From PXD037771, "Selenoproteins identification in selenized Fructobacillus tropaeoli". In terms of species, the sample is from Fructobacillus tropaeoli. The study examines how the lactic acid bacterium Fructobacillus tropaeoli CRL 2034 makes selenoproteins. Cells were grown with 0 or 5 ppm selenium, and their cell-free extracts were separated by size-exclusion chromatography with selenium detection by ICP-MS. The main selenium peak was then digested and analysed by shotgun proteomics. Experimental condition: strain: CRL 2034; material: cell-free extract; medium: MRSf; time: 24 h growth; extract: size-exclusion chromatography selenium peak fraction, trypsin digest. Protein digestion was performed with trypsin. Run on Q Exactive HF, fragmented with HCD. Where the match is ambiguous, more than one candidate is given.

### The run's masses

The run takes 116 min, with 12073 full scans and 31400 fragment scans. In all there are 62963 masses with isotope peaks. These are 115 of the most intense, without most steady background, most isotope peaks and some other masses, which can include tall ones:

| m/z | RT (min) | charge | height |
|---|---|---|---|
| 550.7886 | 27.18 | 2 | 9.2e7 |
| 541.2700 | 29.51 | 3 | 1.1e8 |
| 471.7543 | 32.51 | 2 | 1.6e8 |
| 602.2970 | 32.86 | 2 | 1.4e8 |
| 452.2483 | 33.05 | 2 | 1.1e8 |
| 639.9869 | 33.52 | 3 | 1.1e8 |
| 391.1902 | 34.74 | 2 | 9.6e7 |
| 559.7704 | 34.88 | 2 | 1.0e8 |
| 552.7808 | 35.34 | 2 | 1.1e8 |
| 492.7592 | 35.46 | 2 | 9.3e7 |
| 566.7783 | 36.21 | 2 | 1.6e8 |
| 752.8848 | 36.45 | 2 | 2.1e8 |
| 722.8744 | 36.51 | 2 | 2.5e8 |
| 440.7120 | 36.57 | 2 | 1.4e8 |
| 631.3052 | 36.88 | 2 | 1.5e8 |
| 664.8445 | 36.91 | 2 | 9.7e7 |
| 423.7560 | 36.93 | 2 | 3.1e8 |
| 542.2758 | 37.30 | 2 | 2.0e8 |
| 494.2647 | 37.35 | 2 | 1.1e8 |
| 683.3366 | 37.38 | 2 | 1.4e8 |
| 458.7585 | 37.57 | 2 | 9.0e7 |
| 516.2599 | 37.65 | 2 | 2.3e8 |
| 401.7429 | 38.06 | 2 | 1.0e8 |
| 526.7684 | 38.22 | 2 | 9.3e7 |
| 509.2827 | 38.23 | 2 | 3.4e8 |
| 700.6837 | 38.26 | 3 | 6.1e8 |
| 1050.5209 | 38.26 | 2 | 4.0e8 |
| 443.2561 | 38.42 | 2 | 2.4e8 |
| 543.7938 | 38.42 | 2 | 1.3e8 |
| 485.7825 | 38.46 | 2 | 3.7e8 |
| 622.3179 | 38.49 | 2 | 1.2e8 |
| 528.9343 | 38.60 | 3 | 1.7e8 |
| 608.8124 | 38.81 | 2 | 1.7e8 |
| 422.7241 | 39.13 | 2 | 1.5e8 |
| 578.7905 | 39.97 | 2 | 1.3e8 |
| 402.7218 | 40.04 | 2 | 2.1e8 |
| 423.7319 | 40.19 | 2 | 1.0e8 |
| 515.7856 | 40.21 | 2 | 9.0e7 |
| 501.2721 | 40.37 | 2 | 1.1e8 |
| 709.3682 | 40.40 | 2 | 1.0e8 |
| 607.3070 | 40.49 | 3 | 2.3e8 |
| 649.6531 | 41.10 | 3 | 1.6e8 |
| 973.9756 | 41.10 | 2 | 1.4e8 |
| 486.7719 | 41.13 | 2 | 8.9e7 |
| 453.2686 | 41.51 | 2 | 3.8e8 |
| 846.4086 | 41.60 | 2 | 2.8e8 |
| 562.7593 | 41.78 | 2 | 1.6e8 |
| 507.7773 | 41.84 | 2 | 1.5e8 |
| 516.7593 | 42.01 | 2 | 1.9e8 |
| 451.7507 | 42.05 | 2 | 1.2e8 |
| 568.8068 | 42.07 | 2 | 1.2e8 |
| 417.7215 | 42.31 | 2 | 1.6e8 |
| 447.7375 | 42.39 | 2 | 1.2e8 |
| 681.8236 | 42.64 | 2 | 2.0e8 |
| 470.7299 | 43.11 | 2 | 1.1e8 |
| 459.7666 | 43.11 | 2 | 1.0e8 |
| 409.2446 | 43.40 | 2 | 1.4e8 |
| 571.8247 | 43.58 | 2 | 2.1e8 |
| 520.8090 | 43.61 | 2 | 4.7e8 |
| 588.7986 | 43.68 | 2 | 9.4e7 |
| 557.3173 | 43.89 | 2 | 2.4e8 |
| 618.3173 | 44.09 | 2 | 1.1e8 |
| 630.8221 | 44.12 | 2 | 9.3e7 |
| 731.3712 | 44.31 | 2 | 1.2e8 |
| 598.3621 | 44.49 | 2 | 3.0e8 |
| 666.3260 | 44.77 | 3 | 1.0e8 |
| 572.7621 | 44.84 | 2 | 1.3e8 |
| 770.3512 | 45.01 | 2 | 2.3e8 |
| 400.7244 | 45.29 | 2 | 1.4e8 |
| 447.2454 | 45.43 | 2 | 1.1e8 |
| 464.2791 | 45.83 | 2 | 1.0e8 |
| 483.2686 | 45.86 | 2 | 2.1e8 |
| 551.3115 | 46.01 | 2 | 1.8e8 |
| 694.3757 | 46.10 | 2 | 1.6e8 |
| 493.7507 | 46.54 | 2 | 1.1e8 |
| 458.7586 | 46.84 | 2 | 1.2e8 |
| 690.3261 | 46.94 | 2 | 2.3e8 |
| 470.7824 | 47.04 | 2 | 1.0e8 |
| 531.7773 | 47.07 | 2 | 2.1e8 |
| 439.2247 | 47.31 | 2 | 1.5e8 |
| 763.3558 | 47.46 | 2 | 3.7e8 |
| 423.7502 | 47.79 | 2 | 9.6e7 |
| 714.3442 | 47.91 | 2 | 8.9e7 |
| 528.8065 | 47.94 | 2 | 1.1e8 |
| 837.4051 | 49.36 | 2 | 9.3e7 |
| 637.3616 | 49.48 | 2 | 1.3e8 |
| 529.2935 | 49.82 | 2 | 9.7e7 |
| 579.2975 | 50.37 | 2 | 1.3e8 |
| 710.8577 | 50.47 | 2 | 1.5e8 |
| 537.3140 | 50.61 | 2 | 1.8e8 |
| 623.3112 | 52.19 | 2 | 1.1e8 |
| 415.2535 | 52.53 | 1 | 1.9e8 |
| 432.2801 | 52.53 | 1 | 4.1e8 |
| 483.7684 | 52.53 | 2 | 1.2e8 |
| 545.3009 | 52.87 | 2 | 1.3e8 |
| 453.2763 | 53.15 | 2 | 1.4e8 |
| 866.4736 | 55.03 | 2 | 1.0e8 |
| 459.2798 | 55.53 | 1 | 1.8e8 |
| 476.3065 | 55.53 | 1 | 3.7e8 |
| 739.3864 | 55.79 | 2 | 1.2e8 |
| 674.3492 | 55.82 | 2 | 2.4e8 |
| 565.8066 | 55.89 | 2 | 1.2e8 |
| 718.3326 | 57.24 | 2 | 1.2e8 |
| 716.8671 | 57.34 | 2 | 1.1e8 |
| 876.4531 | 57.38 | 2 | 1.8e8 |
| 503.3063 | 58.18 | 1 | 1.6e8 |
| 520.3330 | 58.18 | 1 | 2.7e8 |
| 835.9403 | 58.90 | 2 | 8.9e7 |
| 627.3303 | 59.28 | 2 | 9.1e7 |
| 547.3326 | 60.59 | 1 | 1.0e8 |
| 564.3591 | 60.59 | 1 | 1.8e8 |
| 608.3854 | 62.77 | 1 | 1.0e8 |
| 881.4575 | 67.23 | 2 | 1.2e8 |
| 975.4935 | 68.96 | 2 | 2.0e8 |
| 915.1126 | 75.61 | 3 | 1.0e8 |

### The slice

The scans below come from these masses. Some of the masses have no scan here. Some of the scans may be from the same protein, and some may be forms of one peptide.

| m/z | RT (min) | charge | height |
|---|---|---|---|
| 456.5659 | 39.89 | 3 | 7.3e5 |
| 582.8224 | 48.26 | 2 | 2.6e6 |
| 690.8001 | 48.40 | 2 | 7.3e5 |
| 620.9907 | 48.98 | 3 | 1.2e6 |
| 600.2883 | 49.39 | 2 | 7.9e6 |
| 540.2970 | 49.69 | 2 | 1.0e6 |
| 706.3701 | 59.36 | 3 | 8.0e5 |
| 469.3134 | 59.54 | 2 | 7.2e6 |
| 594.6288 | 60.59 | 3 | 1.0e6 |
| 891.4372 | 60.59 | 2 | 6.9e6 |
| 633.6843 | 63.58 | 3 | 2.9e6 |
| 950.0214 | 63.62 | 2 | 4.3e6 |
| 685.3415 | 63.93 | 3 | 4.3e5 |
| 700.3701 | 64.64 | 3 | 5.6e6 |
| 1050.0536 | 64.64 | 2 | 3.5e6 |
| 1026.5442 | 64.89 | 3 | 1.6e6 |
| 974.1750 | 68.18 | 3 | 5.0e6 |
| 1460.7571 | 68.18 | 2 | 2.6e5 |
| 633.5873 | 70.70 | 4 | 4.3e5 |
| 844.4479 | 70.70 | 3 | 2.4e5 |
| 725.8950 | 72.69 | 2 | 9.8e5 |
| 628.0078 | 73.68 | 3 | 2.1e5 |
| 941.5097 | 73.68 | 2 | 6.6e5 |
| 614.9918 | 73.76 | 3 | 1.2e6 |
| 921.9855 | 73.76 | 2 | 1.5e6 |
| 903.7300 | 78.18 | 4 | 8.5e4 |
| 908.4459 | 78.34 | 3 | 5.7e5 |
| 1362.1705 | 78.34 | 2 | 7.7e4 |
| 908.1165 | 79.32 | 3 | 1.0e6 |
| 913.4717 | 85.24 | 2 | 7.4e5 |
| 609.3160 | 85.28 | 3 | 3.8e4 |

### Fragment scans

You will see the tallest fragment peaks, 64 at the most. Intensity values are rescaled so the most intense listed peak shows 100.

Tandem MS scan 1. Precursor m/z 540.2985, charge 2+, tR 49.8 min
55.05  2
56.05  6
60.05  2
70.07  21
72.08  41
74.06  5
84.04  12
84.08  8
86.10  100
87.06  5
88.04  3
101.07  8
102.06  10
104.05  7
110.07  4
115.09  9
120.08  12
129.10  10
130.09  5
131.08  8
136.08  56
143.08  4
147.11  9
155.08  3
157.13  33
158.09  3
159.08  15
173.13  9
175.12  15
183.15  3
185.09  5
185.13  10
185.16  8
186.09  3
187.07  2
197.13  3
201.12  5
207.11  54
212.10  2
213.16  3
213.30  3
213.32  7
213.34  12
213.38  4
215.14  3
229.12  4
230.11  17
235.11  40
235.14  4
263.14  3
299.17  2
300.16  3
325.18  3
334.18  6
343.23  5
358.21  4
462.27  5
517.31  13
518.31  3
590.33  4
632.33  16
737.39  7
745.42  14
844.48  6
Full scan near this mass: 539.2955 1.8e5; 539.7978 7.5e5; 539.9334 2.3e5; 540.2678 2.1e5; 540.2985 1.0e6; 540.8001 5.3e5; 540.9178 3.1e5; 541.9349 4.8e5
Leading candidate: SAALFQSVTR 75%
Source protein: Acetolactate synthase large subunit or other thiamine pyrophosphate-requiring enzyme (IlvB) (R53137_KAKDMLNK_00049, A0ABM9MLC6), if the peptide is right
Explained peaks: 60.05 a1, 72.08 Imm-V, 74.06 Imm-T, 84.04 Imm-Q-NH3, 86.10 Imm-L/I, 101.07 Imm-Q, 120.08 Imm-F, 131.08 a2, 158.09 y1-NH3, 159.08 b2, 175.12 y1, 212.10 b3-H2O, 230.11 b3, 325.18 b4-H2O, 358.21 y3-NH3, 462.27 y4, 590.33 y5, 737.39 y6

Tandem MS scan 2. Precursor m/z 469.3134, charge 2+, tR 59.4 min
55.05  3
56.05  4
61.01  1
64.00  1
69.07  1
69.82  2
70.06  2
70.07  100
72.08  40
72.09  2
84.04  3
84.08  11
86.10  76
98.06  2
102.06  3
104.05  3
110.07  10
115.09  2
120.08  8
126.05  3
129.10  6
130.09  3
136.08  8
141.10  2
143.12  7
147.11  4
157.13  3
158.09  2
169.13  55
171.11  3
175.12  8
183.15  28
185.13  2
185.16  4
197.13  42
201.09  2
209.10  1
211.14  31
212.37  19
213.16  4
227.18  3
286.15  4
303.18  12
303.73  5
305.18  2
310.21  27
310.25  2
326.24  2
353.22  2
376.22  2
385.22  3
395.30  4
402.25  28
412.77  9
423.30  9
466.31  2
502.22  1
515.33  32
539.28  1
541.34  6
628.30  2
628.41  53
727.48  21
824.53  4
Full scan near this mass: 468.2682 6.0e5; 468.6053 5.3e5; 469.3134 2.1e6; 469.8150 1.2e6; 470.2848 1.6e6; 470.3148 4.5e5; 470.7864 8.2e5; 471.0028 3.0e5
Leading candidate: LPVLLVGAR 99%
Source protein: Acetolactate synthase large subunit or other thiamine pyrophosphate-requiring enzyme (IlvB) (R53137_KAKDMLNK_00049, A0ABM9MLC6)
Explained peaks: 70.07 Imm-P, 72.08 Imm-V, 86.10 Imm-L/I, 158.09 y1-NH3, 169.13 int(PV-CO), 175.12 y1, 183.15 a2, 185.16 int(VL-CO), 197.13 int(PV), 211.14 b2, 213.16 int(VL), 227.18 int(LL), 286.15 y3-NH3, 303.18 y3, 310.21 b3, 326.24 int(VLL), 385.22 y4-NH3, 395.30 a4, 402.25 y4, 412.77 y8++, 423.30 b4, 515.33 y5, 628.41 y6, 727.48 y7, 824.53 y8

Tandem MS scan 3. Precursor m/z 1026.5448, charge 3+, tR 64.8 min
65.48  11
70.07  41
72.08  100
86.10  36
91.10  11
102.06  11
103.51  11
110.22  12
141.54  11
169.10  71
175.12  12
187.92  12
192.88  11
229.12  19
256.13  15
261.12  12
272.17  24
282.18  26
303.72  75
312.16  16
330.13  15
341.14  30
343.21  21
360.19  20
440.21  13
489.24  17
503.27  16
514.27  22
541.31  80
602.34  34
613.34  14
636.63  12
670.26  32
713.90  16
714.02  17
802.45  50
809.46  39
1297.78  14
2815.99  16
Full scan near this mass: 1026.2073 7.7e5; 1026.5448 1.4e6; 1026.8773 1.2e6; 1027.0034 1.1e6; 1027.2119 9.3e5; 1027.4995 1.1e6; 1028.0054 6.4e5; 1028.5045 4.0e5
Leading candidate: RGAAFVSLPQDVDDVEVTSPALPVVNQPR at M+1 90%
Source protein: Acetolactate synthase large subunit or other thiamine pyrophosphate-requiring enzyme (IlvB) (R53137_KAKDMLNK_00049, A0ABM9MLC6)
Explained peaks: 70.07 Imm-P, 72.08 Imm-V, 86.10 Imm-L/I, 102.06 Imm-E, 175.12 y1, 256.13 int(SPA), 272.17 y2, 282.18 int(PAL), 330.13 int(DVD), 341.14 int(PQD), 503.27 b5, 514.27 y4, 602.34 b6, 613.34 y5, 670.26 int(PQDVDD), 802.45 b8, 809.46 y7

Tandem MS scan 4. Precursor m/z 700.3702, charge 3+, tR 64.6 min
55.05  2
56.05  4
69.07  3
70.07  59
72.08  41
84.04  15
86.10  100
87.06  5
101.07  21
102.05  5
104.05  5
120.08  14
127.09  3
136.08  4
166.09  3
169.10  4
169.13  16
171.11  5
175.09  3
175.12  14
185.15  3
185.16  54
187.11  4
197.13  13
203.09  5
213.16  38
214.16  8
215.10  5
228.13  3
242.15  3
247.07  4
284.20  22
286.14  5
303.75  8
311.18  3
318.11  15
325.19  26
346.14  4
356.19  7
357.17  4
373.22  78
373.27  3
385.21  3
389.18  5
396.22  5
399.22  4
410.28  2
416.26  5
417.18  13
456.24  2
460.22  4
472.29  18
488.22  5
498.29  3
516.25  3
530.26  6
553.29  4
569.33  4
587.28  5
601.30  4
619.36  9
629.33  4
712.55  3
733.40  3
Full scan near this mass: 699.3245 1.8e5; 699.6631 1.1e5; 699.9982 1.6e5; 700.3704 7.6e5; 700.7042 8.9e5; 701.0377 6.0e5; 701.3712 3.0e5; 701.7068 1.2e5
Leading candidate: IVAMDVAPVQIDNNFVPTR 99%
Source protein: Acetolactate synthase large subunit or other thiamine pyrophosphate-requiring enzyme (IlvB) (R53137_KAKDMLNK_00049, A0ABM9MLC6)
Explained peaks: 70.07 Imm-P, 72.08 Imm-V, 84.04 Imm-Q-NH3, 86.10 Imm-L/I, 87.06 Imm-N, 101.07 Imm-Q, 104.05 Imm-M, 120.08 Imm-F, 169.10 int(AP), 169.13 int(PV-CO), 171.11 int(VA), 175.09 int(AM-CO), 175.12 y1, 185.16 a2, 187.11 int(DV-CO), 197.13 int(PV), 203.09 int(AM), 213.16 b2, 214.16 int(QI-CO), 215.10 int(DV), 228.13 y4-NH3++, 242.15 int(QI), 247.07 int(MD), 284.20 b3, 286.14 int(DVA), 318.11 int(AMD), 325.19 int(PVQ), 346.14 int(MDV), 356.19 y3-NH3, 357.17 int(QID), 373.22 y3, 396.22 int(APVQ), 417.18 int(VAMD), 456.24 int(VQID), 472.29 y4, 530.26 b5, 619.36 y5, 629.33 b6, 733.40 y6

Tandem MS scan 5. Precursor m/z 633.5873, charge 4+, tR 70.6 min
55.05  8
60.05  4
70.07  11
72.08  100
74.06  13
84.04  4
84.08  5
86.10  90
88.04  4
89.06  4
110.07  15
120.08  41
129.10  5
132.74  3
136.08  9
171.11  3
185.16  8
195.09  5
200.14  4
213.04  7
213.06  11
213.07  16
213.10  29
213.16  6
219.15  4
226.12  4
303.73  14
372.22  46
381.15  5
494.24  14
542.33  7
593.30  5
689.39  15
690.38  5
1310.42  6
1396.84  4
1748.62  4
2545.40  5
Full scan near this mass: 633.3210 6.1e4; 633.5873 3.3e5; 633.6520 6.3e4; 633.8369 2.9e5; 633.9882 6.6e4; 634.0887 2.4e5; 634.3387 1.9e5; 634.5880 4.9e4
Leading candidate: HGADIVTDSLVNHGVDLVFGIPGAK 90%
Source protein: Acetolactate synthase large subunit or other thiamine pyrophosphate-requiring enzyme (IlvB) (R53137_KAKDMLNK_00049, A0ABM9MLC6)
Explained peaks: 60.05 Imm-S, 70.07 Imm-P, 72.08 Imm-V, 74.06 y1++, 84.08 Imm-K-NH3, 86.10 Imm-L/I, 88.04 Imm-D, 110.07 Imm-H, 120.08 Imm-F, 129.10 y1-H2O, 171.11 int(GI), 185.16 int(IV-CO), 195.09 b2, 200.14 y2-H2O, 213.16 int(IV), 226.12 int(PGA), 372.22 y4, 381.15 b4, 494.24 b5, 542.33 y6, 593.30 b6, 689.39 y7

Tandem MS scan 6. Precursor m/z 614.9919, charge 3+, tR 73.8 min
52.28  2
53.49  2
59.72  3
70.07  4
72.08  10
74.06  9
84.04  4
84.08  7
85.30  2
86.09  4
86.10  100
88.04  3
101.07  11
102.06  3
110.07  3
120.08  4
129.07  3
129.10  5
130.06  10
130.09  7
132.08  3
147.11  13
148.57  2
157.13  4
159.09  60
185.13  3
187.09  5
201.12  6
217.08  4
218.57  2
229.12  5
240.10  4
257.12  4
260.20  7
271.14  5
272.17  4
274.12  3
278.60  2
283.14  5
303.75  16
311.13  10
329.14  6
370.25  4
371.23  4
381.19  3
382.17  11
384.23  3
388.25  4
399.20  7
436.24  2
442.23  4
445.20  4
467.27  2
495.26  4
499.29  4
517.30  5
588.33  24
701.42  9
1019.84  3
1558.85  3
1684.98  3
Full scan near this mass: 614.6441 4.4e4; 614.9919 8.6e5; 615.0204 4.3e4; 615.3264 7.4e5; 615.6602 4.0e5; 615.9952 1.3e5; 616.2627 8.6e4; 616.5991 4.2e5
Leading candidate: QGAAALTDLDWLAEQIK 99%
Source protein: Acetolactate synthase large subunit or other thiamine pyrophosphate-requiring enzyme (IlvB) (R53137_KAKDMLNK_00049, A0ABM9MLC6)
Explained peaks: 74.06 y1++, 84.04 Imm-E-H2O, 84.08 Imm-K-NH3, 86.10 Imm-L/I, 88.04 Imm-D, 101.07 a1, 102.06 Imm-E, 129.07 int(GA), 129.10 y1-H2O, 130.09 y1-NH3, 147.11 y1, 157.13 int(AL-CO), 159.09 Imm-W, 185.13 int(AL), 201.12 int(DL-CO), 217.08 int(TD), 229.12 int(DL), 240.10 b3-NH3, 257.12 b3, 260.20 y2, 271.14 int(GAAA), 311.13 b4-NH3, 329.14 int(AEQ), 370.25 y3-H2O, 371.23 y3-NH3, 381.19 b5-H2O, 382.17 b5-NH3, 388.25 y3, 399.20 b5, 442.23 int(LAEQ), 495.26 b6-NH3, 499.29 y4-H2O, 517.30 y4, 588.33 y5, 701.42 y6

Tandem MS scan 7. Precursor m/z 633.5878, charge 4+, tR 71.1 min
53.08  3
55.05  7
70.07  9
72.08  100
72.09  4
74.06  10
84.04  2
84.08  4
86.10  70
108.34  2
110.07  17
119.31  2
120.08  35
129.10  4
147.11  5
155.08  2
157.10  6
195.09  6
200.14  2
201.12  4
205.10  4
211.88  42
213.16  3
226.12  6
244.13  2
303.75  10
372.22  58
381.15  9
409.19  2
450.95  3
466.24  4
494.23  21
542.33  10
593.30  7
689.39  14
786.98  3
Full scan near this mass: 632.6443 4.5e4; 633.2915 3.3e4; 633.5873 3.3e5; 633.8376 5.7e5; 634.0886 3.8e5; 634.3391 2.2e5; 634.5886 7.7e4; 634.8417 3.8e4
Same precursor as scan 5 and at about the same time. The peaks in common include that scan's b2, b4, b5, b6, y1++, y4, y6 and y7.
Leading candidate: HGADIVTDSLVNHGVDLVFGIPGAK 90%
Source protein: Acetolactate synthase large subunit or other thiamine pyrophosphate-requiring enzyme (IlvB) (R53137_KAKDMLNK_00049, A0ABM9MLC6)
Explained peaks: 70.07 Imm-P, 72.08 Imm-V, 74.06 y1++, 84.08 Imm-K-NH3, 86.10 Imm-L/I, 110.07 Imm-H, 120.08 Imm-F, 129.10 y1-H2O, 147.11 y1, 155.08 int(PG), 157.10 int(GV), 195.09 b2, 200.14 y2-H2O, 201.12 y2-NH3, 213.16 int(IV), 226.12 int(PGA), 372.22 y4, 381.15 b4, 466.24 a5, 494.23 b5, 542.33 y6, 593.30 b6, 689.39 y7

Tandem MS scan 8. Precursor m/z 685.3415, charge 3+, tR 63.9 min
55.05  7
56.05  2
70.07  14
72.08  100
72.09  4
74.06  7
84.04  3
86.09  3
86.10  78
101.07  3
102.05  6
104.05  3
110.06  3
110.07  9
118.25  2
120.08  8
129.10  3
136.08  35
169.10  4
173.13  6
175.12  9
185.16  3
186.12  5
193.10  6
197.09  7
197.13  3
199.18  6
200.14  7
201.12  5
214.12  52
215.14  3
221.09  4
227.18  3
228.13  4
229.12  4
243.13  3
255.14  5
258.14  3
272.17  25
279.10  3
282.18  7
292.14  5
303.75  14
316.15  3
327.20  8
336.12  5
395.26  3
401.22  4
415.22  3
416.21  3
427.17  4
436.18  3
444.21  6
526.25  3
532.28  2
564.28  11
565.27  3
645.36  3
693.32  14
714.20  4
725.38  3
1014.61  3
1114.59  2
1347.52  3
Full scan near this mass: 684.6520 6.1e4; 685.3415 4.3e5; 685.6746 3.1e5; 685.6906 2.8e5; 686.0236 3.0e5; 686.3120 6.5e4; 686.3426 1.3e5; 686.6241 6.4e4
Leading candidate: QSDLVVTVGYDAIEYEPR 90%
Source protein: Acetolactate synthase large subunit or other thiamine pyrophosphate-requiring enzyme (IlvB) (R53137_KAKDMLNK_00049, A0ABM9MLC6)
Explained peaks: 70.07 Imm-P, 72.08 Imm-V, 74.06 Imm-T, 84.04 Imm-E-H2O, 86.10 Imm-L/I, 101.07 a1, 102.05 Imm-E, 136.08 Imm-Y, 173.13 int(VT-CO), 175.12 y1, 193.10 int(GY-CO), 201.12 int(VT), 215.14 int(IE-CO), 221.09 int(GY), 229.12 int(DL), 243.13 int(IE), 255.14 y2-NH3, 258.14 int(TVG), 272.17 y2, 279.10 int(YD), 316.15 int(SDL), 336.12 int(GYD), 401.22 y3, 415.22 int(SDLV), 416.21 a4, 444.21 b4, 526.25 b5-NH3, 564.28 y4, 693.32 y5, 725.38 b7-H2O

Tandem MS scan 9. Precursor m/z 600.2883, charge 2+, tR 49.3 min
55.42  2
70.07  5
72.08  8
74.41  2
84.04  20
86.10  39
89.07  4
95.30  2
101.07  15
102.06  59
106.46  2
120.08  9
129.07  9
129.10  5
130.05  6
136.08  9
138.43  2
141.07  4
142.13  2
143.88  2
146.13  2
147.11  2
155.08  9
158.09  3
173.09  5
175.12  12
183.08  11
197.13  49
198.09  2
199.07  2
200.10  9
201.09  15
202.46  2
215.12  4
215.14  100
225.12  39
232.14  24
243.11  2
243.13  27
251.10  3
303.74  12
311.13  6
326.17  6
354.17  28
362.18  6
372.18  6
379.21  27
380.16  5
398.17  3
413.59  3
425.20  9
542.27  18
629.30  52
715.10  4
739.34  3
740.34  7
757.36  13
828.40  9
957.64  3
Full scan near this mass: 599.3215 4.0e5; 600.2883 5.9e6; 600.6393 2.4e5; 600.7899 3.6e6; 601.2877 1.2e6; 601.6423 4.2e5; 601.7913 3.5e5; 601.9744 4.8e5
Leading candidate: ELEAQSYFGR 99%
Source protein: Acetolactate synthase large subunit or other thiamine pyrophosphate-requiring enzyme (IlvB) (R53137_KAKDMLNK_00049, A0ABM9MLC6)
Explained peaks: 84.04 Imm-E-H2O, 86.10 Imm-L/I, 101.07 Imm-Q, 102.06 a1, 120.08 Imm-F, 136.08 Imm-Y, 158.09 y1-NH3, 173.09 int(EA-CO), 175.12 y1, 183.08 int(EA-H2O), 200.10 int(AQ), 201.09 int(EA), 215.12 y2-NH3, 215.14 a2, 225.12 b2-H2O, 232.14 y2, 243.13 b2, 251.10 int(SY), 354.17 b3-H2O, 362.18 y3-NH3, 372.18 b3, 379.21 y3, 380.16 int(SYF-H2O), 398.17 int(SYF), 425.20 b4-H2O, 542.27 y4, 629.30 y5, 739.34 y6-H2O, 740.34 y6-NH3, 757.36 y6, 828.40 y7

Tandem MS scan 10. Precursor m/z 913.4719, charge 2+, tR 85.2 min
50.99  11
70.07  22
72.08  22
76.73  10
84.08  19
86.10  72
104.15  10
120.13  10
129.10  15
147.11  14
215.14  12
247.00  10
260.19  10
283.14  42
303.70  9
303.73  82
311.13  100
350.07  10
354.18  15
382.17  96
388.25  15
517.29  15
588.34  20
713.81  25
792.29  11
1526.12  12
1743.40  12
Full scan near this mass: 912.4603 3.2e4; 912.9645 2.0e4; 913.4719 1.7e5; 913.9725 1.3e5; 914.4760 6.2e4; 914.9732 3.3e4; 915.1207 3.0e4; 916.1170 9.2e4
Relative to scan 6, the neutral mass is about 17.02 Da lighter. Recurring here: that scan's y1, y2, y3, y4 and y5. Shifted by that mass: scan 6's b5 to 382.17.
Leading candidate: (pyro)-QGAAALTDLDWLAEQIK 90%
Source protein: Acetolactate synthase large subunit or other thiamine pyrophosphate-requiring enzyme (IlvB) (R53137_KAKDMLNK_00049, A0ABM9MLC6)
Explained peaks: 84.08 Imm-K-NH3, 86.10 Imm-L/I, 129.10 y1-H2O, 147.11 y1, 215.14 int(LT), 260.19 y2, 283.14 a4, 311.13 b4, 354.18 a5, 382.17 b5, 388.25 y3, 517.29 y4, 588.34 y5

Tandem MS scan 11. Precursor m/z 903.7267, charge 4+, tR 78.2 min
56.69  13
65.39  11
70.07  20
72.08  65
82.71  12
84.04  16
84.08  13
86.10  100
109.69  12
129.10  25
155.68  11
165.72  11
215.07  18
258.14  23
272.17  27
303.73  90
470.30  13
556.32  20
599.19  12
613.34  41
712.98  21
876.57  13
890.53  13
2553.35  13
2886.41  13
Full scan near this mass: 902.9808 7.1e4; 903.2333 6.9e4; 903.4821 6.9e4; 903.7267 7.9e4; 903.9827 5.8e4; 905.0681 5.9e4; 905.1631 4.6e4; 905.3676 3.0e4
Leading candidate: TGVVIATSGPGVGNLVTGLMTAN(deam)AESDSVLAIGGQVPR at M+2 30% or TGVVIATSGPGVGN(deam)LVTGLMTANAESDSVLAIGGQVPR at M+2 30%
Source protein: Acetolactate synthase large subunit or other thiamine pyrophosphate-requiring enzyme (IlvB) (R53137_KAKDMLNK_00049, A0ABM9MLC6), if the peptide is right
Explained peaks (top candidate): 70.07 Imm-P, 72.08 Imm-V, 84.04 Imm-E-H2O, 86.10 Imm-L/I, 258.14 b3, 272.17 y2, 470.30 b5, 556.32 y5, 613.34 y6

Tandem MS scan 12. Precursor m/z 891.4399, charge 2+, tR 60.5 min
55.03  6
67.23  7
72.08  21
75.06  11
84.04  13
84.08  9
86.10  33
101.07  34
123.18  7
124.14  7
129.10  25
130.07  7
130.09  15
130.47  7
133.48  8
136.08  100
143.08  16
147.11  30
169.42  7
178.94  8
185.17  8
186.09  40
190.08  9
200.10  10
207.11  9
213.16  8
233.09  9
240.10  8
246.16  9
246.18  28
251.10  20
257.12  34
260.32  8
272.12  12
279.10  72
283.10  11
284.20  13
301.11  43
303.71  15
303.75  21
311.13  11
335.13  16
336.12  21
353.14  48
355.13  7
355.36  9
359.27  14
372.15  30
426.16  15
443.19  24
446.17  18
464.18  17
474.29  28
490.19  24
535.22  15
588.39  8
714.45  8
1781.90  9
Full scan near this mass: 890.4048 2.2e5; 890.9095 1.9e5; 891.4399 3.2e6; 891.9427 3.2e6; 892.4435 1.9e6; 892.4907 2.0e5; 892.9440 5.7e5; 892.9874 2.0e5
Leading candidate: YDGQAAGVDFGNIDIVK 99%
Source protein: a variant or close relative of Acetolactate synthase large subunit or other thiamine pyrophosphate-requiring enzyme (IlvB) (R53137_KAKDMLNK_00049, A0ABM9MLC6)
Explained peaks: 72.08 Imm-V, 84.04 Imm-Q-NH3, 84.08 Imm-K-NH3, 86.10 Imm-L/I, 101.07 Imm-Q, 129.10 y1-H2O, 130.09 y1-NH3, 136.08 Imm-Y, 143.08 int(AA), 147.11 y1, 185.17 int(IV-CO), 186.09 int(GQ), 200.10 int(QA), 213.16 int(IV), 246.18 y2, 251.10 a2, 257.12 int(GQA), 272.12 int(GVD), 279.10 b2, 301.11 int(DGQ), 336.12 b3, 359.27 y3, 372.15 int(DGQA), 446.17 b4-H2O, 464.18 b4, 474.29 y4, 535.22 b5

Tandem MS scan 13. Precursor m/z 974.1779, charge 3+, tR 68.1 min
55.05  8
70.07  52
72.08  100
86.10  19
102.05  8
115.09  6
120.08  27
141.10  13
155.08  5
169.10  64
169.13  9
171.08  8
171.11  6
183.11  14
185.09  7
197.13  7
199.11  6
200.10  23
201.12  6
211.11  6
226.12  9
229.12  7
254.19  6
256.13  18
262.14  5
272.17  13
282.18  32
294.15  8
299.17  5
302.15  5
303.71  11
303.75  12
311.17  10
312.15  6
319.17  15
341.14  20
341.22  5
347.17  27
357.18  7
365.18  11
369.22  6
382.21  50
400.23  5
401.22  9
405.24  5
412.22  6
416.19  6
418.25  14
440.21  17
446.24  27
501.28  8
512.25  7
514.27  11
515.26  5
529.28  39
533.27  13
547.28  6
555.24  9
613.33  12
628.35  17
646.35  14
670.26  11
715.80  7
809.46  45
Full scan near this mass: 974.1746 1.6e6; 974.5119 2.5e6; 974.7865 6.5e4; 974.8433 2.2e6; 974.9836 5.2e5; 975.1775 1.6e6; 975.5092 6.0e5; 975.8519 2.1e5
Leading candidate: GAAFVSLPQDVDDVEVTSPALPVVNQPR 90%
Source protein: Acetolactate synthase large subunit or other thiamine pyrophosphate-requiring enzyme (IlvB) (R53137_KAKDMLNK_00049, A0ABM9MLC6)
Explained peaks: 70.07 Imm-P, 72.08 Imm-V, 86.10 Imm-L/I, 102.05 Imm-E, 120.08 Imm-F, 141.10 int(PA-CO), 169.10 int(PA), 169.13 int(PV-CO), 183.11 int(SL-H2O), 185.09 int(SP), 197.13 int(PV), 200.10 b3, 201.12 int(SL), 211.11 int(VE-H2O), 226.12 int(PQ), 229.12 int(VE), 256.13 int(SPA), 272.17 y2, 282.18 int(PAL), 319.17 a4, 341.14 int(PQD), 347.17 b4, 357.18 int(TSPA), 369.22 int(SPAL), 400.23 y3, 405.24 y7++, 418.25 a5, 440.21 int(PQDV), 446.24 b5, 514.27 y4, 515.26 b6-H2O, 533.27 b6, 555.24 int(PQDVD), 613.33 y5, 628.35 b7-H2O, 646.35 b7, 670.26 int(PQDVDD), 809.46 y7

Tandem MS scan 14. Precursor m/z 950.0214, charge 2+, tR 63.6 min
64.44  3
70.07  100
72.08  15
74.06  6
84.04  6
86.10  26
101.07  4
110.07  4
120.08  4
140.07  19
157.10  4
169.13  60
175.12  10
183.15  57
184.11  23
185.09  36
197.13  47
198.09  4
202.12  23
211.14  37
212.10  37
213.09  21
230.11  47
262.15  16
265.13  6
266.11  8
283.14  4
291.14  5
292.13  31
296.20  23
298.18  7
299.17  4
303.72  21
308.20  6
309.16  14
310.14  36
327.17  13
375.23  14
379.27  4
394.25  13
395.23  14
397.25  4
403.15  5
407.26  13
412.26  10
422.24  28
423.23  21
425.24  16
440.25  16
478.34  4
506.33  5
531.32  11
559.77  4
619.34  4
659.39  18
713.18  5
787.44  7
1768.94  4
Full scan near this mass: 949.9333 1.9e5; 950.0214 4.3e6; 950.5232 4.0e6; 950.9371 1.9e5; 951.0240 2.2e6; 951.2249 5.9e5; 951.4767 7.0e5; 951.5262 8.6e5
Leading candidate: QTPLPVVETFQGAGVISR 99%
Source protein: Acetolactate synthase large subunit or other thiamine pyrophosphate-requiring enzyme (IlvB) (R53137_KAKDMLNK_00049, A0ABM9MLC6)
Explained peaks: 70.07 Imm-P, 72.08 Imm-V, 74.06 Imm-T, 84.04 Imm-E-H2O, 86.10 Imm-L/I, 101.07 a1, 120.08 Imm-F, 157.10 int(GV), 169.13 int(PV-CO), 175.12 y1, 183.15 int(PL-CO), 197.13 int(PV), 202.12 a2, 211.14 int(PL), 212.10 b2-H2O, 213.09 b2-NH3, 230.11 b2, 262.15 y2, 296.20 int(PVV), 299.17 a3, 308.20 int(PLP), 309.16 b3-H2O, 310.14 b3-NH3, 327.17 b3, 375.23 y3, 407.26 int(PLPV), 412.26 a4, 422.24 b4-H2O, 423.23 b4-NH3, 425.24 int(PVVE), 440.25 b4, 531.32 y5, 619.34 b6-NH3, 659.39 y7, 787.44 y8

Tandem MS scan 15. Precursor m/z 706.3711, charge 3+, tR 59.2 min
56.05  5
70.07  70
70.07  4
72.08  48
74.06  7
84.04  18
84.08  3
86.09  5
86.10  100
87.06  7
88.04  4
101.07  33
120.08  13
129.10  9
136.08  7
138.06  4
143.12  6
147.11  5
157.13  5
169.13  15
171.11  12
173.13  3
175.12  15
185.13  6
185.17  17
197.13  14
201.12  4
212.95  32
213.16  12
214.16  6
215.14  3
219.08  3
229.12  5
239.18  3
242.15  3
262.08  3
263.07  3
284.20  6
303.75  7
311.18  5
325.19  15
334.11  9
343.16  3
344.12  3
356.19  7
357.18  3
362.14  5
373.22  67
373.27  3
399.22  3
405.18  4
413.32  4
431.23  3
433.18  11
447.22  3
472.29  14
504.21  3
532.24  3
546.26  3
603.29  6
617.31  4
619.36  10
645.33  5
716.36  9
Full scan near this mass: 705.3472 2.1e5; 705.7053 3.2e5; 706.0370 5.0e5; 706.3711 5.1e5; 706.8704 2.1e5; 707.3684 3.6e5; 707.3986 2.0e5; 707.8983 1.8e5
Leading candidate: IVAM(ox)DVAPVQIDNNFVPTR at M+2 99%
Source protein: Acetolactate synthase large subunit or other thiamine pyrophosphate-requiring enzyme (IlvB) (R53137_KAKDMLNK_00049, A0ABM9MLC6)
Explained peaks: 70.07 Imm-P, 72.08 Imm-V, 74.06 Imm-T, 84.04 Imm-Q-NH3, 86.10 Imm-L/I, 87.06 Imm-N, 88.04 Imm-D, 101.07 Imm-Q, 120.08 Imm-F, 143.12 int(VA-CO), 169.13 int(PV-CO), 171.11 int(VA), 175.12 y1, 185.17 a2, 197.13 int(PV), 201.12 int(ID-CO), 213.16 b2, 214.16 int(QI-CO), 219.08 int(AM(ox)), 229.12 int(ID), 242.15 int(QI), 263.07 int(M(ox)D), 284.20 b3, 325.19 int(PVQ), 334.11 int(AM(ox)D), 343.16 int(IDN), 356.19 y3-NH3, 357.18 int(QID), 362.14 int(M(ox)DV), 373.22 y3, 431.23 b4, 433.18 int(VAM(ox)D), 472.29 y4, 546.26 b5, 619.36 y5, 716.36 b7

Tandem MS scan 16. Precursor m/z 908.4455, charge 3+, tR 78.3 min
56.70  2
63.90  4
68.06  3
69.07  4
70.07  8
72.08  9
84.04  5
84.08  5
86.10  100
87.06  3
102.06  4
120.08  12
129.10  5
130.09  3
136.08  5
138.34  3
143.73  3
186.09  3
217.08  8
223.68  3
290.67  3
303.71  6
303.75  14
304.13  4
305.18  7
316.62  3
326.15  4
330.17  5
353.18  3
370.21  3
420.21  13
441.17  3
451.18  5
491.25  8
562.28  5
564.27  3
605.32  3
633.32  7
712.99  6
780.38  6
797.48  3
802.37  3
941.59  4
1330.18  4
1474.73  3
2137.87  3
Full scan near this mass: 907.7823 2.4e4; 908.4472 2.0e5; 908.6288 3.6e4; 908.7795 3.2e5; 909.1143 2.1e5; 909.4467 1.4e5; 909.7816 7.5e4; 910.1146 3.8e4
Leading candidate: FSSEIQDPNNISEIIANAFAAAN(deam)GTK 90%
Source protein: Acetolactate synthase large subunit or other thiamine pyrophosphate-requiring enzyme (IlvB) (R53137_KAKDMLNK_00049, A0ABM9MLC6)
Explained peaks: 70.07 Imm-P, 84.04 Imm-E-H2O, 84.08 Imm-K-NH3, 86.10 Imm-L/I, 87.06 Imm-N, 102.06 Imm-E, 120.08 Imm-F, 129.10 y1-H2O, 130.09 y1-NH3, 186.09 int(AN), 217.08 int(SE), 304.13 b3-H2O, 305.18 y3, 326.15 int(PNN), 330.17 int(SEI), 420.21 y4, 441.17 int(DPNN), 451.18 b4, 491.25 y5, 562.28 y6, 564.27 b5, 633.32 y7

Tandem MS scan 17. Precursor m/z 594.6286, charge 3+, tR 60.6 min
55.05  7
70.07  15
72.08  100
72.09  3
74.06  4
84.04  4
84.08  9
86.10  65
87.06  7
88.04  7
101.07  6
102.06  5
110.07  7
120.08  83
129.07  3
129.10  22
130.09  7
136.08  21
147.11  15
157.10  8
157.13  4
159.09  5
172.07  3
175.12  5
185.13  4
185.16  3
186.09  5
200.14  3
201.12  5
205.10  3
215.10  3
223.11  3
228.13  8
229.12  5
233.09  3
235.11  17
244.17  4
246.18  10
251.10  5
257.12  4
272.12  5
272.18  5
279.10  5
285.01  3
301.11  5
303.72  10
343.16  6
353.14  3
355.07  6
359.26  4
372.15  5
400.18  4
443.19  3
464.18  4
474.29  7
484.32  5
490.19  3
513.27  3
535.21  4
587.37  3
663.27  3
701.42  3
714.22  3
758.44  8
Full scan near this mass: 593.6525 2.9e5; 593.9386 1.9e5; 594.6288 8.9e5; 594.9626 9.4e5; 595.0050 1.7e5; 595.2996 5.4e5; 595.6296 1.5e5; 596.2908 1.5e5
Same neutral mass as scan 12, at another charge and at about the same time. Recurring here: scan 12's b2, b4, b5, y1, y2, y3 and y4.
Leading candidate: YDGQAAGVDFGNIDIVK 99%
Source protein: a variant or close relative of Acetolactate synthase large subunit or other thiamine pyrophosphate-requiring enzyme (IlvB) (R53137_KAKDMLNK_00049, A0ABM9MLC6)
Explained peaks: 72.08 Imm-V, 74.06 y1++, 84.04 Imm-Q-NH3, 84.08 Imm-K-NH3, 86.10 Imm-L/I, 87.06 Imm-N, 88.04 Imm-D, 101.07 Imm-Q, 120.08 Imm-F, 129.07 int(AG), 129.10 y1-H2O, 130.09 y1-NH3, 136.08 Imm-Y, 147.11 y1, 157.10 int(GV), 172.07 int(GN), 186.09 int(GQ), 200.14 int(NI-CO), 201.12 int(ID-CO), 205.10 int(FG), 215.10 int(VD), 228.13 int(NI), 229.12 int(ID), 246.18 y2, 251.10 a2, 257.12 int(GQA), 272.12 int(GVD), 279.10 b2, 301.11 int(DGQ), 343.16 int(NID), 359.26 y3, 372.15 int(DGQA), 400.18 int(GNID), 464.18 b4, 474.29 y4, 535.21 b5, 587.37 y5, 663.27 b7, 701.42 y6, 758.44 y7

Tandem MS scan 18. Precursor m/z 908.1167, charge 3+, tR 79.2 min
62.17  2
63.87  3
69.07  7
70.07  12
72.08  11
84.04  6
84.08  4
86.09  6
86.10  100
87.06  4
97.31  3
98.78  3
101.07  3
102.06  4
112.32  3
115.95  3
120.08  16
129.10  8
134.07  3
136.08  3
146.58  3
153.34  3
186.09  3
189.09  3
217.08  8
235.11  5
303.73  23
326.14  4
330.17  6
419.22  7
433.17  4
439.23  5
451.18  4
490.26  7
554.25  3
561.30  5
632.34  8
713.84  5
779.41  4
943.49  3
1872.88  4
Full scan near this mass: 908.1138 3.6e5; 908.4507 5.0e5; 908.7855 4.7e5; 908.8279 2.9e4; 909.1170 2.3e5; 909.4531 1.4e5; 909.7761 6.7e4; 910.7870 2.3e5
Relative to scan 16, the neutral mass is about 0.99 Da lighter. Shared peaks include that scan's b4. Moved by the same mass: scan 16's y4 to 419.22, y5 to 490.26, y6 to 561.30, y7 to 632.34.
Leading candidate: FSSEIQDPNNISEIIANAFAAANGTK 90%
Source protein: Acetolactate synthase large subunit or other thiamine pyrophosphate-requiring enzyme (IlvB) (R53137_KAKDMLNK_00049, A0ABM9MLC6)
Explained peaks: 70.07 Imm-P, 84.04 Imm-E-H2O, 84.08 Imm-K-NH3, 86.10 Imm-L/I, 87.06 Imm-N, 101.07 Imm-Q, 102.06 Imm-E, 120.08 Imm-F, 129.10 y1-H2O, 186.09 int(AN), 189.09 int(SE-CO), 217.08 int(SE), 235.11 b2, 326.14 int(PNN), 330.17 int(SEI), 419.22 y4, 433.17 b4-H2O, 439.23 int(PNNI), 451.18 b4, 490.26 y5, 561.30 y6, 632.34 y7, 779.41 y8, 1872.88 b17

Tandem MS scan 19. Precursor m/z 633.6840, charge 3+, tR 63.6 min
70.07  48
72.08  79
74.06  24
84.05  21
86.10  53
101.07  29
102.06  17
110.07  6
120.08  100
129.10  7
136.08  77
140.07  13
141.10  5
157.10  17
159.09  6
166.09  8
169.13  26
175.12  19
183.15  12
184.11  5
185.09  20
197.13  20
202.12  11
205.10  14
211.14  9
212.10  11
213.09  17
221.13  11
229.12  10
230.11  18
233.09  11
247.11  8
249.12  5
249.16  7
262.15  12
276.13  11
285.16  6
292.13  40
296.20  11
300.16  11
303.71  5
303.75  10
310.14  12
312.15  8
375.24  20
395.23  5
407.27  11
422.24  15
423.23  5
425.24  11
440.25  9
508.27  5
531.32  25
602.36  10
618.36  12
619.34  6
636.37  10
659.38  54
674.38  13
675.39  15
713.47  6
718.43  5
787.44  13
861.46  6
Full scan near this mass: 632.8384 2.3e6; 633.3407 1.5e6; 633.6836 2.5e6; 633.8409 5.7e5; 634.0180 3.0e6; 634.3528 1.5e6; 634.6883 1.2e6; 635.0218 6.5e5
The same neutral mass as scan 14, at another charge and at about the same time. Recurring here: scan 14's b2, b4, y1, y2, y3, y5, y7 and y8.
Leading candidate: QTPLPVVETFQGAGVISR 99%
Source protein: Acetolactate synthase large subunit or other thiamine pyrophosphate-requiring enzyme (IlvB) (R53137_KAKDMLNK_00049, A0ABM9MLC6)
Explained peaks: 70.07 Imm-P, 72.08 Imm-V, 74.06 Imm-T, 84.05 Imm-E-H2O, 86.10 Imm-L/I, 101.07 a1, 102.06 Imm-E, 120.08 Imm-F, 129.10 int(GV-CO), 157.10 int(GV), 169.13 int(PV-CO), 175.12 y1, 183.15 int(PL-CO), 197.13 int(PV), 202.12 a2, 211.14 int(PL), 212.10 b2-H2O, 213.09 b2-NH3, 221.13 int(TF-CO), 229.12 int(VE), 230.11 b2, 249.12 int(TF), 262.15 y2, 276.13 int(FQ), 285.16 int(GAGV), 296.20 int(PVV), 310.14 b3-NH3, 375.24 y3, 407.27 int(PLPV), 422.24 b4-H2O, 425.24 int(PVVE), 440.25 b4, 531.32 y5, 602.36 y6, 618.36 b6-H2O, 619.34 b6-NH3, 636.37 b6, 659.38 y7, 787.44 y8

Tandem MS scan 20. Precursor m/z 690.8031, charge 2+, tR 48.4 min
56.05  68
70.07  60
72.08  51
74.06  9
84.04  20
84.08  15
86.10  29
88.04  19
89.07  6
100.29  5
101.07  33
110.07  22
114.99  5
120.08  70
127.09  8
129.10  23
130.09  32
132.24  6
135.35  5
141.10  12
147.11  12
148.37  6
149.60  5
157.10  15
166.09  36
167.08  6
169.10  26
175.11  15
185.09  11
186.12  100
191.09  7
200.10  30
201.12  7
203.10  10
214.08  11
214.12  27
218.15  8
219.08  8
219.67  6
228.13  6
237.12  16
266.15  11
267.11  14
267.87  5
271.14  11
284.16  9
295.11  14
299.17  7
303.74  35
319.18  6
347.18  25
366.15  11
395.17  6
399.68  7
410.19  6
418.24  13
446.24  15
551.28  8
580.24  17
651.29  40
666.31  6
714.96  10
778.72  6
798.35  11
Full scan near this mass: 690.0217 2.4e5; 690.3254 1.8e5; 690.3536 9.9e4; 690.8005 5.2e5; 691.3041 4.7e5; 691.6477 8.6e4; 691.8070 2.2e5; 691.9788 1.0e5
Leading candidate: HEQNAAFM(ox)AQAF 99%
Source protein: Acetolactate synthase large subunit or other thiamine pyrophosphate-requiring enzyme (IlvB) (R53137_KAKDMLNK_00049, A0ABM9MLC6)
Explained peaks: 84.04 Imm-E-H2O, 101.07 Imm-Q, 110.07 Imm-H, 120.08 Imm-F, 166.09 y1, 237.12 y2, 267.11 b2, 271.14 int(AQA), 366.15 int(AFM(ox)), 395.17 b3, 399.68 b7++, 580.24 b5, 651.29 b6, 798.35 b7

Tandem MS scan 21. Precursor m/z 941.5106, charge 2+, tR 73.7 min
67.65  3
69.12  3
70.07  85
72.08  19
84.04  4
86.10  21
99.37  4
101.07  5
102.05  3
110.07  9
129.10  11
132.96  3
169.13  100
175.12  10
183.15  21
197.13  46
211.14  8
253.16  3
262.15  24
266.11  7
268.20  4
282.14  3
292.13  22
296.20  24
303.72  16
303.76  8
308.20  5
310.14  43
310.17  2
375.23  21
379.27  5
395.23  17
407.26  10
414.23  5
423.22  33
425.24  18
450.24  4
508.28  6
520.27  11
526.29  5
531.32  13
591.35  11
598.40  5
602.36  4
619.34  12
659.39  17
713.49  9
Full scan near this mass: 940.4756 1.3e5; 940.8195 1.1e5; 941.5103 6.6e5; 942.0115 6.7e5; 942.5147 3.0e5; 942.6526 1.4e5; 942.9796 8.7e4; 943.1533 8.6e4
Compared with scan 14, the neutral mass is about 17.02 Da lighter. The peaks in common include scan 14's y1, y2, y3, y5 and y7. Shifted by that mass: scan 14's b3 to 310.14, b4 to 423.22.
Leading candidate: (pyro)-QTPLPVVETFQGAGVISR 99%
Source protein: Acetolactate synthase large subunit or other thiamine pyrophosphate-requiring enzyme (IlvB) (R53137_KAKDMLNK_00049, A0ABM9MLC6)
Explained peaks: 70.07 Imm-P, 72.08 Imm-V, 84.04 a1, 86.10 Imm-L/I, 101.07 Imm-Q, 102.05 Imm-E, 169.13 int(PV-CO), 175.12 y1, 183.15 int(PL-CO), 197.13 int(PV), 211.14 int(PL), 262.15 y2, 282.14 a3, 292.13 b3-H2O, 296.20 int(PVV), 308.20 int(PLP), 310.14 b3, 375.23 y3, 395.23 a4, 407.26 int(PLPV), 423.22 b4, 425.24 int(PVVE), 520.27 b5, 526.29 int(PVVET), 531.32 y5, 591.35 a6, 602.36 y6, 619.34 b6, 659.39 y7

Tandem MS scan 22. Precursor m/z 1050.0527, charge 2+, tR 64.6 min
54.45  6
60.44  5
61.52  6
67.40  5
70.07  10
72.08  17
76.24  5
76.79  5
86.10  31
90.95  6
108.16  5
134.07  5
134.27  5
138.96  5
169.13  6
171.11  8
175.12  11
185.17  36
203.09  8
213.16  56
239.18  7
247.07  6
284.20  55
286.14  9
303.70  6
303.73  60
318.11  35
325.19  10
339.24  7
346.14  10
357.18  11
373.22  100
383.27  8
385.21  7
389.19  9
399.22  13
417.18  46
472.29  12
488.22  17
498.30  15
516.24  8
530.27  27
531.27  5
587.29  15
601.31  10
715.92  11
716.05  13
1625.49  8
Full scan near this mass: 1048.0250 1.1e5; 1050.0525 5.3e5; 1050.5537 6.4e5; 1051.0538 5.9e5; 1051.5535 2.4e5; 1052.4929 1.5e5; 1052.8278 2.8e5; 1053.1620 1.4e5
The same neutral mass as scan 4, in a different charge state and at about the same time. Recurring here: that scan's b2, b3, b5, y1, y3 and y4.
Leading candidate: IVAMDVAPVQIDNNFVPTR 90%
Source protein: Acetolactate synthase large subunit or other thiamine pyrophosphate-requiring enzyme (IlvB) (R53137_KAKDMLNK_00049, A0ABM9MLC6)
Explained peaks: 70.07 Imm-P, 72.08 Imm-V, 86.10 Imm-L/I, 171.11 int(VA), 175.12 y1, 185.17 a2, 203.09 int(AM), 213.16 b2, 247.07 int(MD), 284.20 b3, 286.14 int(DVA), 318.11 int(AMD), 325.19 int(PVQ), 346.14 int(MDV), 357.18 int(QID), 373.22 y3, 417.18 int(VAMD), 472.29 y4, 530.27 b5

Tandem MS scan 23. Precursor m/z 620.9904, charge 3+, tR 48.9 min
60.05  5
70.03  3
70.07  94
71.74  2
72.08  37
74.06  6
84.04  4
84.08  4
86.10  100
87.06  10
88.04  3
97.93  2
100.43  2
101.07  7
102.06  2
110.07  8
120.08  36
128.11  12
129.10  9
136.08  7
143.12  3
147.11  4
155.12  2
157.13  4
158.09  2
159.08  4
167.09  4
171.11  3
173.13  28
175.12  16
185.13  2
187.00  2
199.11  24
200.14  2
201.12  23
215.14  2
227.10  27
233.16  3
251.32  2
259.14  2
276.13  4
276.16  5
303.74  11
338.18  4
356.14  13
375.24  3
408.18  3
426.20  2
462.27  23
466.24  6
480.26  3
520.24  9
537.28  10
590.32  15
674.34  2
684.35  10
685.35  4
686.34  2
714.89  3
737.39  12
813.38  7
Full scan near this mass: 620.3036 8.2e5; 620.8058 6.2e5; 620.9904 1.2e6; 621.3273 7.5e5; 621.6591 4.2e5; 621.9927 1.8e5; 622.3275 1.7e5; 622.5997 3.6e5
Leading candidate: LTHQSTNSAALFQSVTR 99%
Source protein: Acetolactate synthase large subunit or other thiamine pyrophosphate-requiring enzyme (IlvB) (R53137_KAKDMLNK_00049, A0ABM9MLC6)
Explained peaks: 60.05 Imm-S, 72.08 Imm-V, 74.06 Imm-T, 84.04 Imm-Q-NH3, 86.10 Imm-L/I, 87.06 Imm-N, 101.07 Imm-Q, 110.07 Imm-H, 120.08 Imm-F, 157.13 int(AL-CO), 158.09 y1-NH3, 159.08 int(SA), 173.13 int(VT-CO), 175.12 y1, 185.13 int(AL), 201.12 int(VT), 215.14 b2, 259.14 y2-NH3, 276.13 int(FQ), 276.16 y2, 375.24 y3, 426.20 b8-H2O++, 462.27 y4, 480.26 b4, 590.32 y5, 737.39 y6

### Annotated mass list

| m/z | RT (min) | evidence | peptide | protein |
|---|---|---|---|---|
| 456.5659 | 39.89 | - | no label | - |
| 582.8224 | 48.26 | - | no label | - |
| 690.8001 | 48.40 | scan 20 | HEQNAAFM(ox)AQAF | Acetolactate synthase large subunit or other thiamine pyrophosphate-requiring enzyme (IlvB) (A0ABM9MLC6) |
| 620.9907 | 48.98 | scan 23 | LTHQSTNSAALFQSVTR | Acetolactate synthase large subunit or other thiamine pyrophosphate-requiring enzyme (IlvB) (A0ABM9MLC6) |
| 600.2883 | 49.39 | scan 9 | ELEAQSYFGR | Acetolactate synthase large subunit or other thiamine pyrophosphate-requiring enzyme (IlvB) (A0ABM9MLC6) |
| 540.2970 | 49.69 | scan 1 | SAALFQSVTR (uncertain) | Acetolactate synthase large subunit or other thiamine pyrophosphate-requiring enzyme (IlvB) (A0ABM9MLC6), if the peptide is right |
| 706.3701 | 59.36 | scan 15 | IVAM(ox)DVAPVQIDNNFVPTR at M+2 | Acetolactate synthase large subunit or other thiamine pyrophosphate-requiring enzyme (IlvB) (A0ABM9MLC6) |
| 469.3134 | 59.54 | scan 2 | LPVLLVGAR | Acetolactate synthase large subunit or other thiamine pyrophosphate-requiring enzyme (IlvB) (A0ABM9MLC6) |
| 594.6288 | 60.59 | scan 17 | YDGQAAGVDFGNIDIVK | a variant or close relative of Acetolactate synthase large subunit or other thiamine pyrophosphate-requiring enzyme (IlvB) (A0ABM9MLC6) |
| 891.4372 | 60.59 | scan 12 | YDGQAAGVDFGNIDIVK | a variant or close relative of Acetolactate synthase large subunit or other thiamine pyrophosphate-requiring enzyme (IlvB) (A0ABM9MLC6) |
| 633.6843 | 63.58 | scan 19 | QTPLPVVETFQGAGVISR | Acetolactate synthase large subunit or other thiamine pyrophosphate-requiring enzyme (IlvB) (A0ABM9MLC6) |
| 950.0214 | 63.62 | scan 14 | QTPLPVVETFQGAGVISR | Acetolactate synthase large subunit or other thiamine pyrophosphate-requiring enzyme (IlvB) (A0ABM9MLC6) |
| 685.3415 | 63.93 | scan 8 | QSDLVVTVGYDAIEYEPR | Acetolactate synthase large subunit or other thiamine pyrophosphate-requiring enzyme (IlvB) (A0ABM9MLC6) |
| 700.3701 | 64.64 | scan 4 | IVAMDVAPVQIDNNFVPTR | Acetolactate synthase large subunit or other thiamine pyrophosphate-requiring enzyme (IlvB) (A0ABM9MLC6) |
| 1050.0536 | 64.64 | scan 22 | IVAMDVAPVQIDNNFVPTR | Acetolactate synthase large subunit or other thiamine pyrophosphate-requiring enzyme (IlvB) (A0ABM9MLC6) |
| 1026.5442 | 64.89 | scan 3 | RGAAFVSLPQDVDDVEVTSPALPVVNQPR at M+1 | Acetolactate synthase large subunit or other thiamine pyrophosphate-requiring enzyme (IlvB) (A0ABM9MLC6) |
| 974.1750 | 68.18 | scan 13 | GAAFVSLPQDVDDVEVTSPALPVVNQPR | Acetolactate synthase large subunit or other thiamine pyrophosphate-requiring enzyme (IlvB) (A0ABM9MLC6) |
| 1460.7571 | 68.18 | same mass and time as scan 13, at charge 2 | GAAFVSLPQDVDDVEVTSPALPVVNQPR | Acetolactate synthase large subunit or other thiamine pyrophosphate-requiring enzyme (IlvB) (A0ABM9MLC6) |
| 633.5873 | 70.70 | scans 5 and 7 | HGADIVTDSLVNHGVDLVFGIPGAK | Acetolactate synthase large subunit or other thiamine pyrophosphate-requiring enzyme (IlvB) (A0ABM9MLC6) |
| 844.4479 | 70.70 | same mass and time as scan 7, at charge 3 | HGADIVTDSLVNHGVDLVFGIPGAK | Acetolactate synthase large subunit or other thiamine pyrophosphate-requiring enzyme (IlvB) (A0ABM9MLC6) |
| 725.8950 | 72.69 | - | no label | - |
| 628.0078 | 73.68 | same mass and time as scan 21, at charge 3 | (pyro)-QTPLPVVETFQGAGVISR | Acetolactate synthase large subunit or other thiamine pyrophosphate-requiring enzyme (IlvB) (A0ABM9MLC6) |
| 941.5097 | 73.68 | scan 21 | (pyro)-QTPLPVVETFQGAGVISR | Acetolactate synthase large subunit or other thiamine pyrophosphate-requiring enzyme (IlvB) (A0ABM9MLC6) |
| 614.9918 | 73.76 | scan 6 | QGAAALTDLDWLAEQIK | Acetolactate synthase large subunit or other thiamine pyrophosphate-requiring enzyme (IlvB) (A0ABM9MLC6) |
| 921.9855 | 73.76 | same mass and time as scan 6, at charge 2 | QGAAALTDLDWLAEQIK | Acetolactate synthase large subunit or other thiamine pyrophosphate-requiring enzyme (IlvB) (A0ABM9MLC6) |
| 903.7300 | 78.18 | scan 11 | TGVVIATSGPGVGNLVTGLMTAN(deam)AESDSVLAIGGQVPR at M+2 (only a guess) | Acetolactate synthase large subunit or other thiamine pyrophosphate-requiring enzyme (IlvB) (A0ABM9MLC6), if the peptide is right |
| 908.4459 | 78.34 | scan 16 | FSSEIQDPNNISEIIANAFAAAN(deam)GTK | Acetolactate synthase large subunit or other thiamine pyrophosphate-requiring enzyme (IlvB) (A0ABM9MLC6) |
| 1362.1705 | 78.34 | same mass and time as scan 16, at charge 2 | FSSEIQDPNNISEIIANAFAAAN(deam)GTK | Acetolactate synthase large subunit or other thiamine pyrophosphate-requiring enzyme (IlvB) (A0ABM9MLC6) |
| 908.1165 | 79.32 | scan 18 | FSSEIQDPNNISEIIANAFAAANGTK | Acetolactate synthase large subunit or other thiamine pyrophosphate-requiring enzyme (IlvB) (A0ABM9MLC6) |
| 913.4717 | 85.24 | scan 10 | (pyro)-QGAAALTDLDWLAEQIK | Acetolactate synthase large subunit or other thiamine pyrophosphate-requiring enzyme (IlvB) (A0ABM9MLC6) |
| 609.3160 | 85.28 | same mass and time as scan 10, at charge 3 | (pyro)-QGAAALTDLDWLAEQIK | Acetolactate synthase large subunit or other thiamine pyrophosphate-requiring enzyme (IlvB) (A0ABM9MLC6) |

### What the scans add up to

- Scans 2, 3, 4, 5, 6, 7, 8, 9, 10, 12, 13, 14, 15, 16, 17, 18, 19, 20, 21, 22 and 23: 13 peptides of Acetolactate synthase large subunit or other thiamine pyrophosphate-requiring enzyme (IlvB) (R53137_KAKDMLNK_00049, A0ABM9MLC6) or of its close relatives. Scans 1 and 11 may belong here too.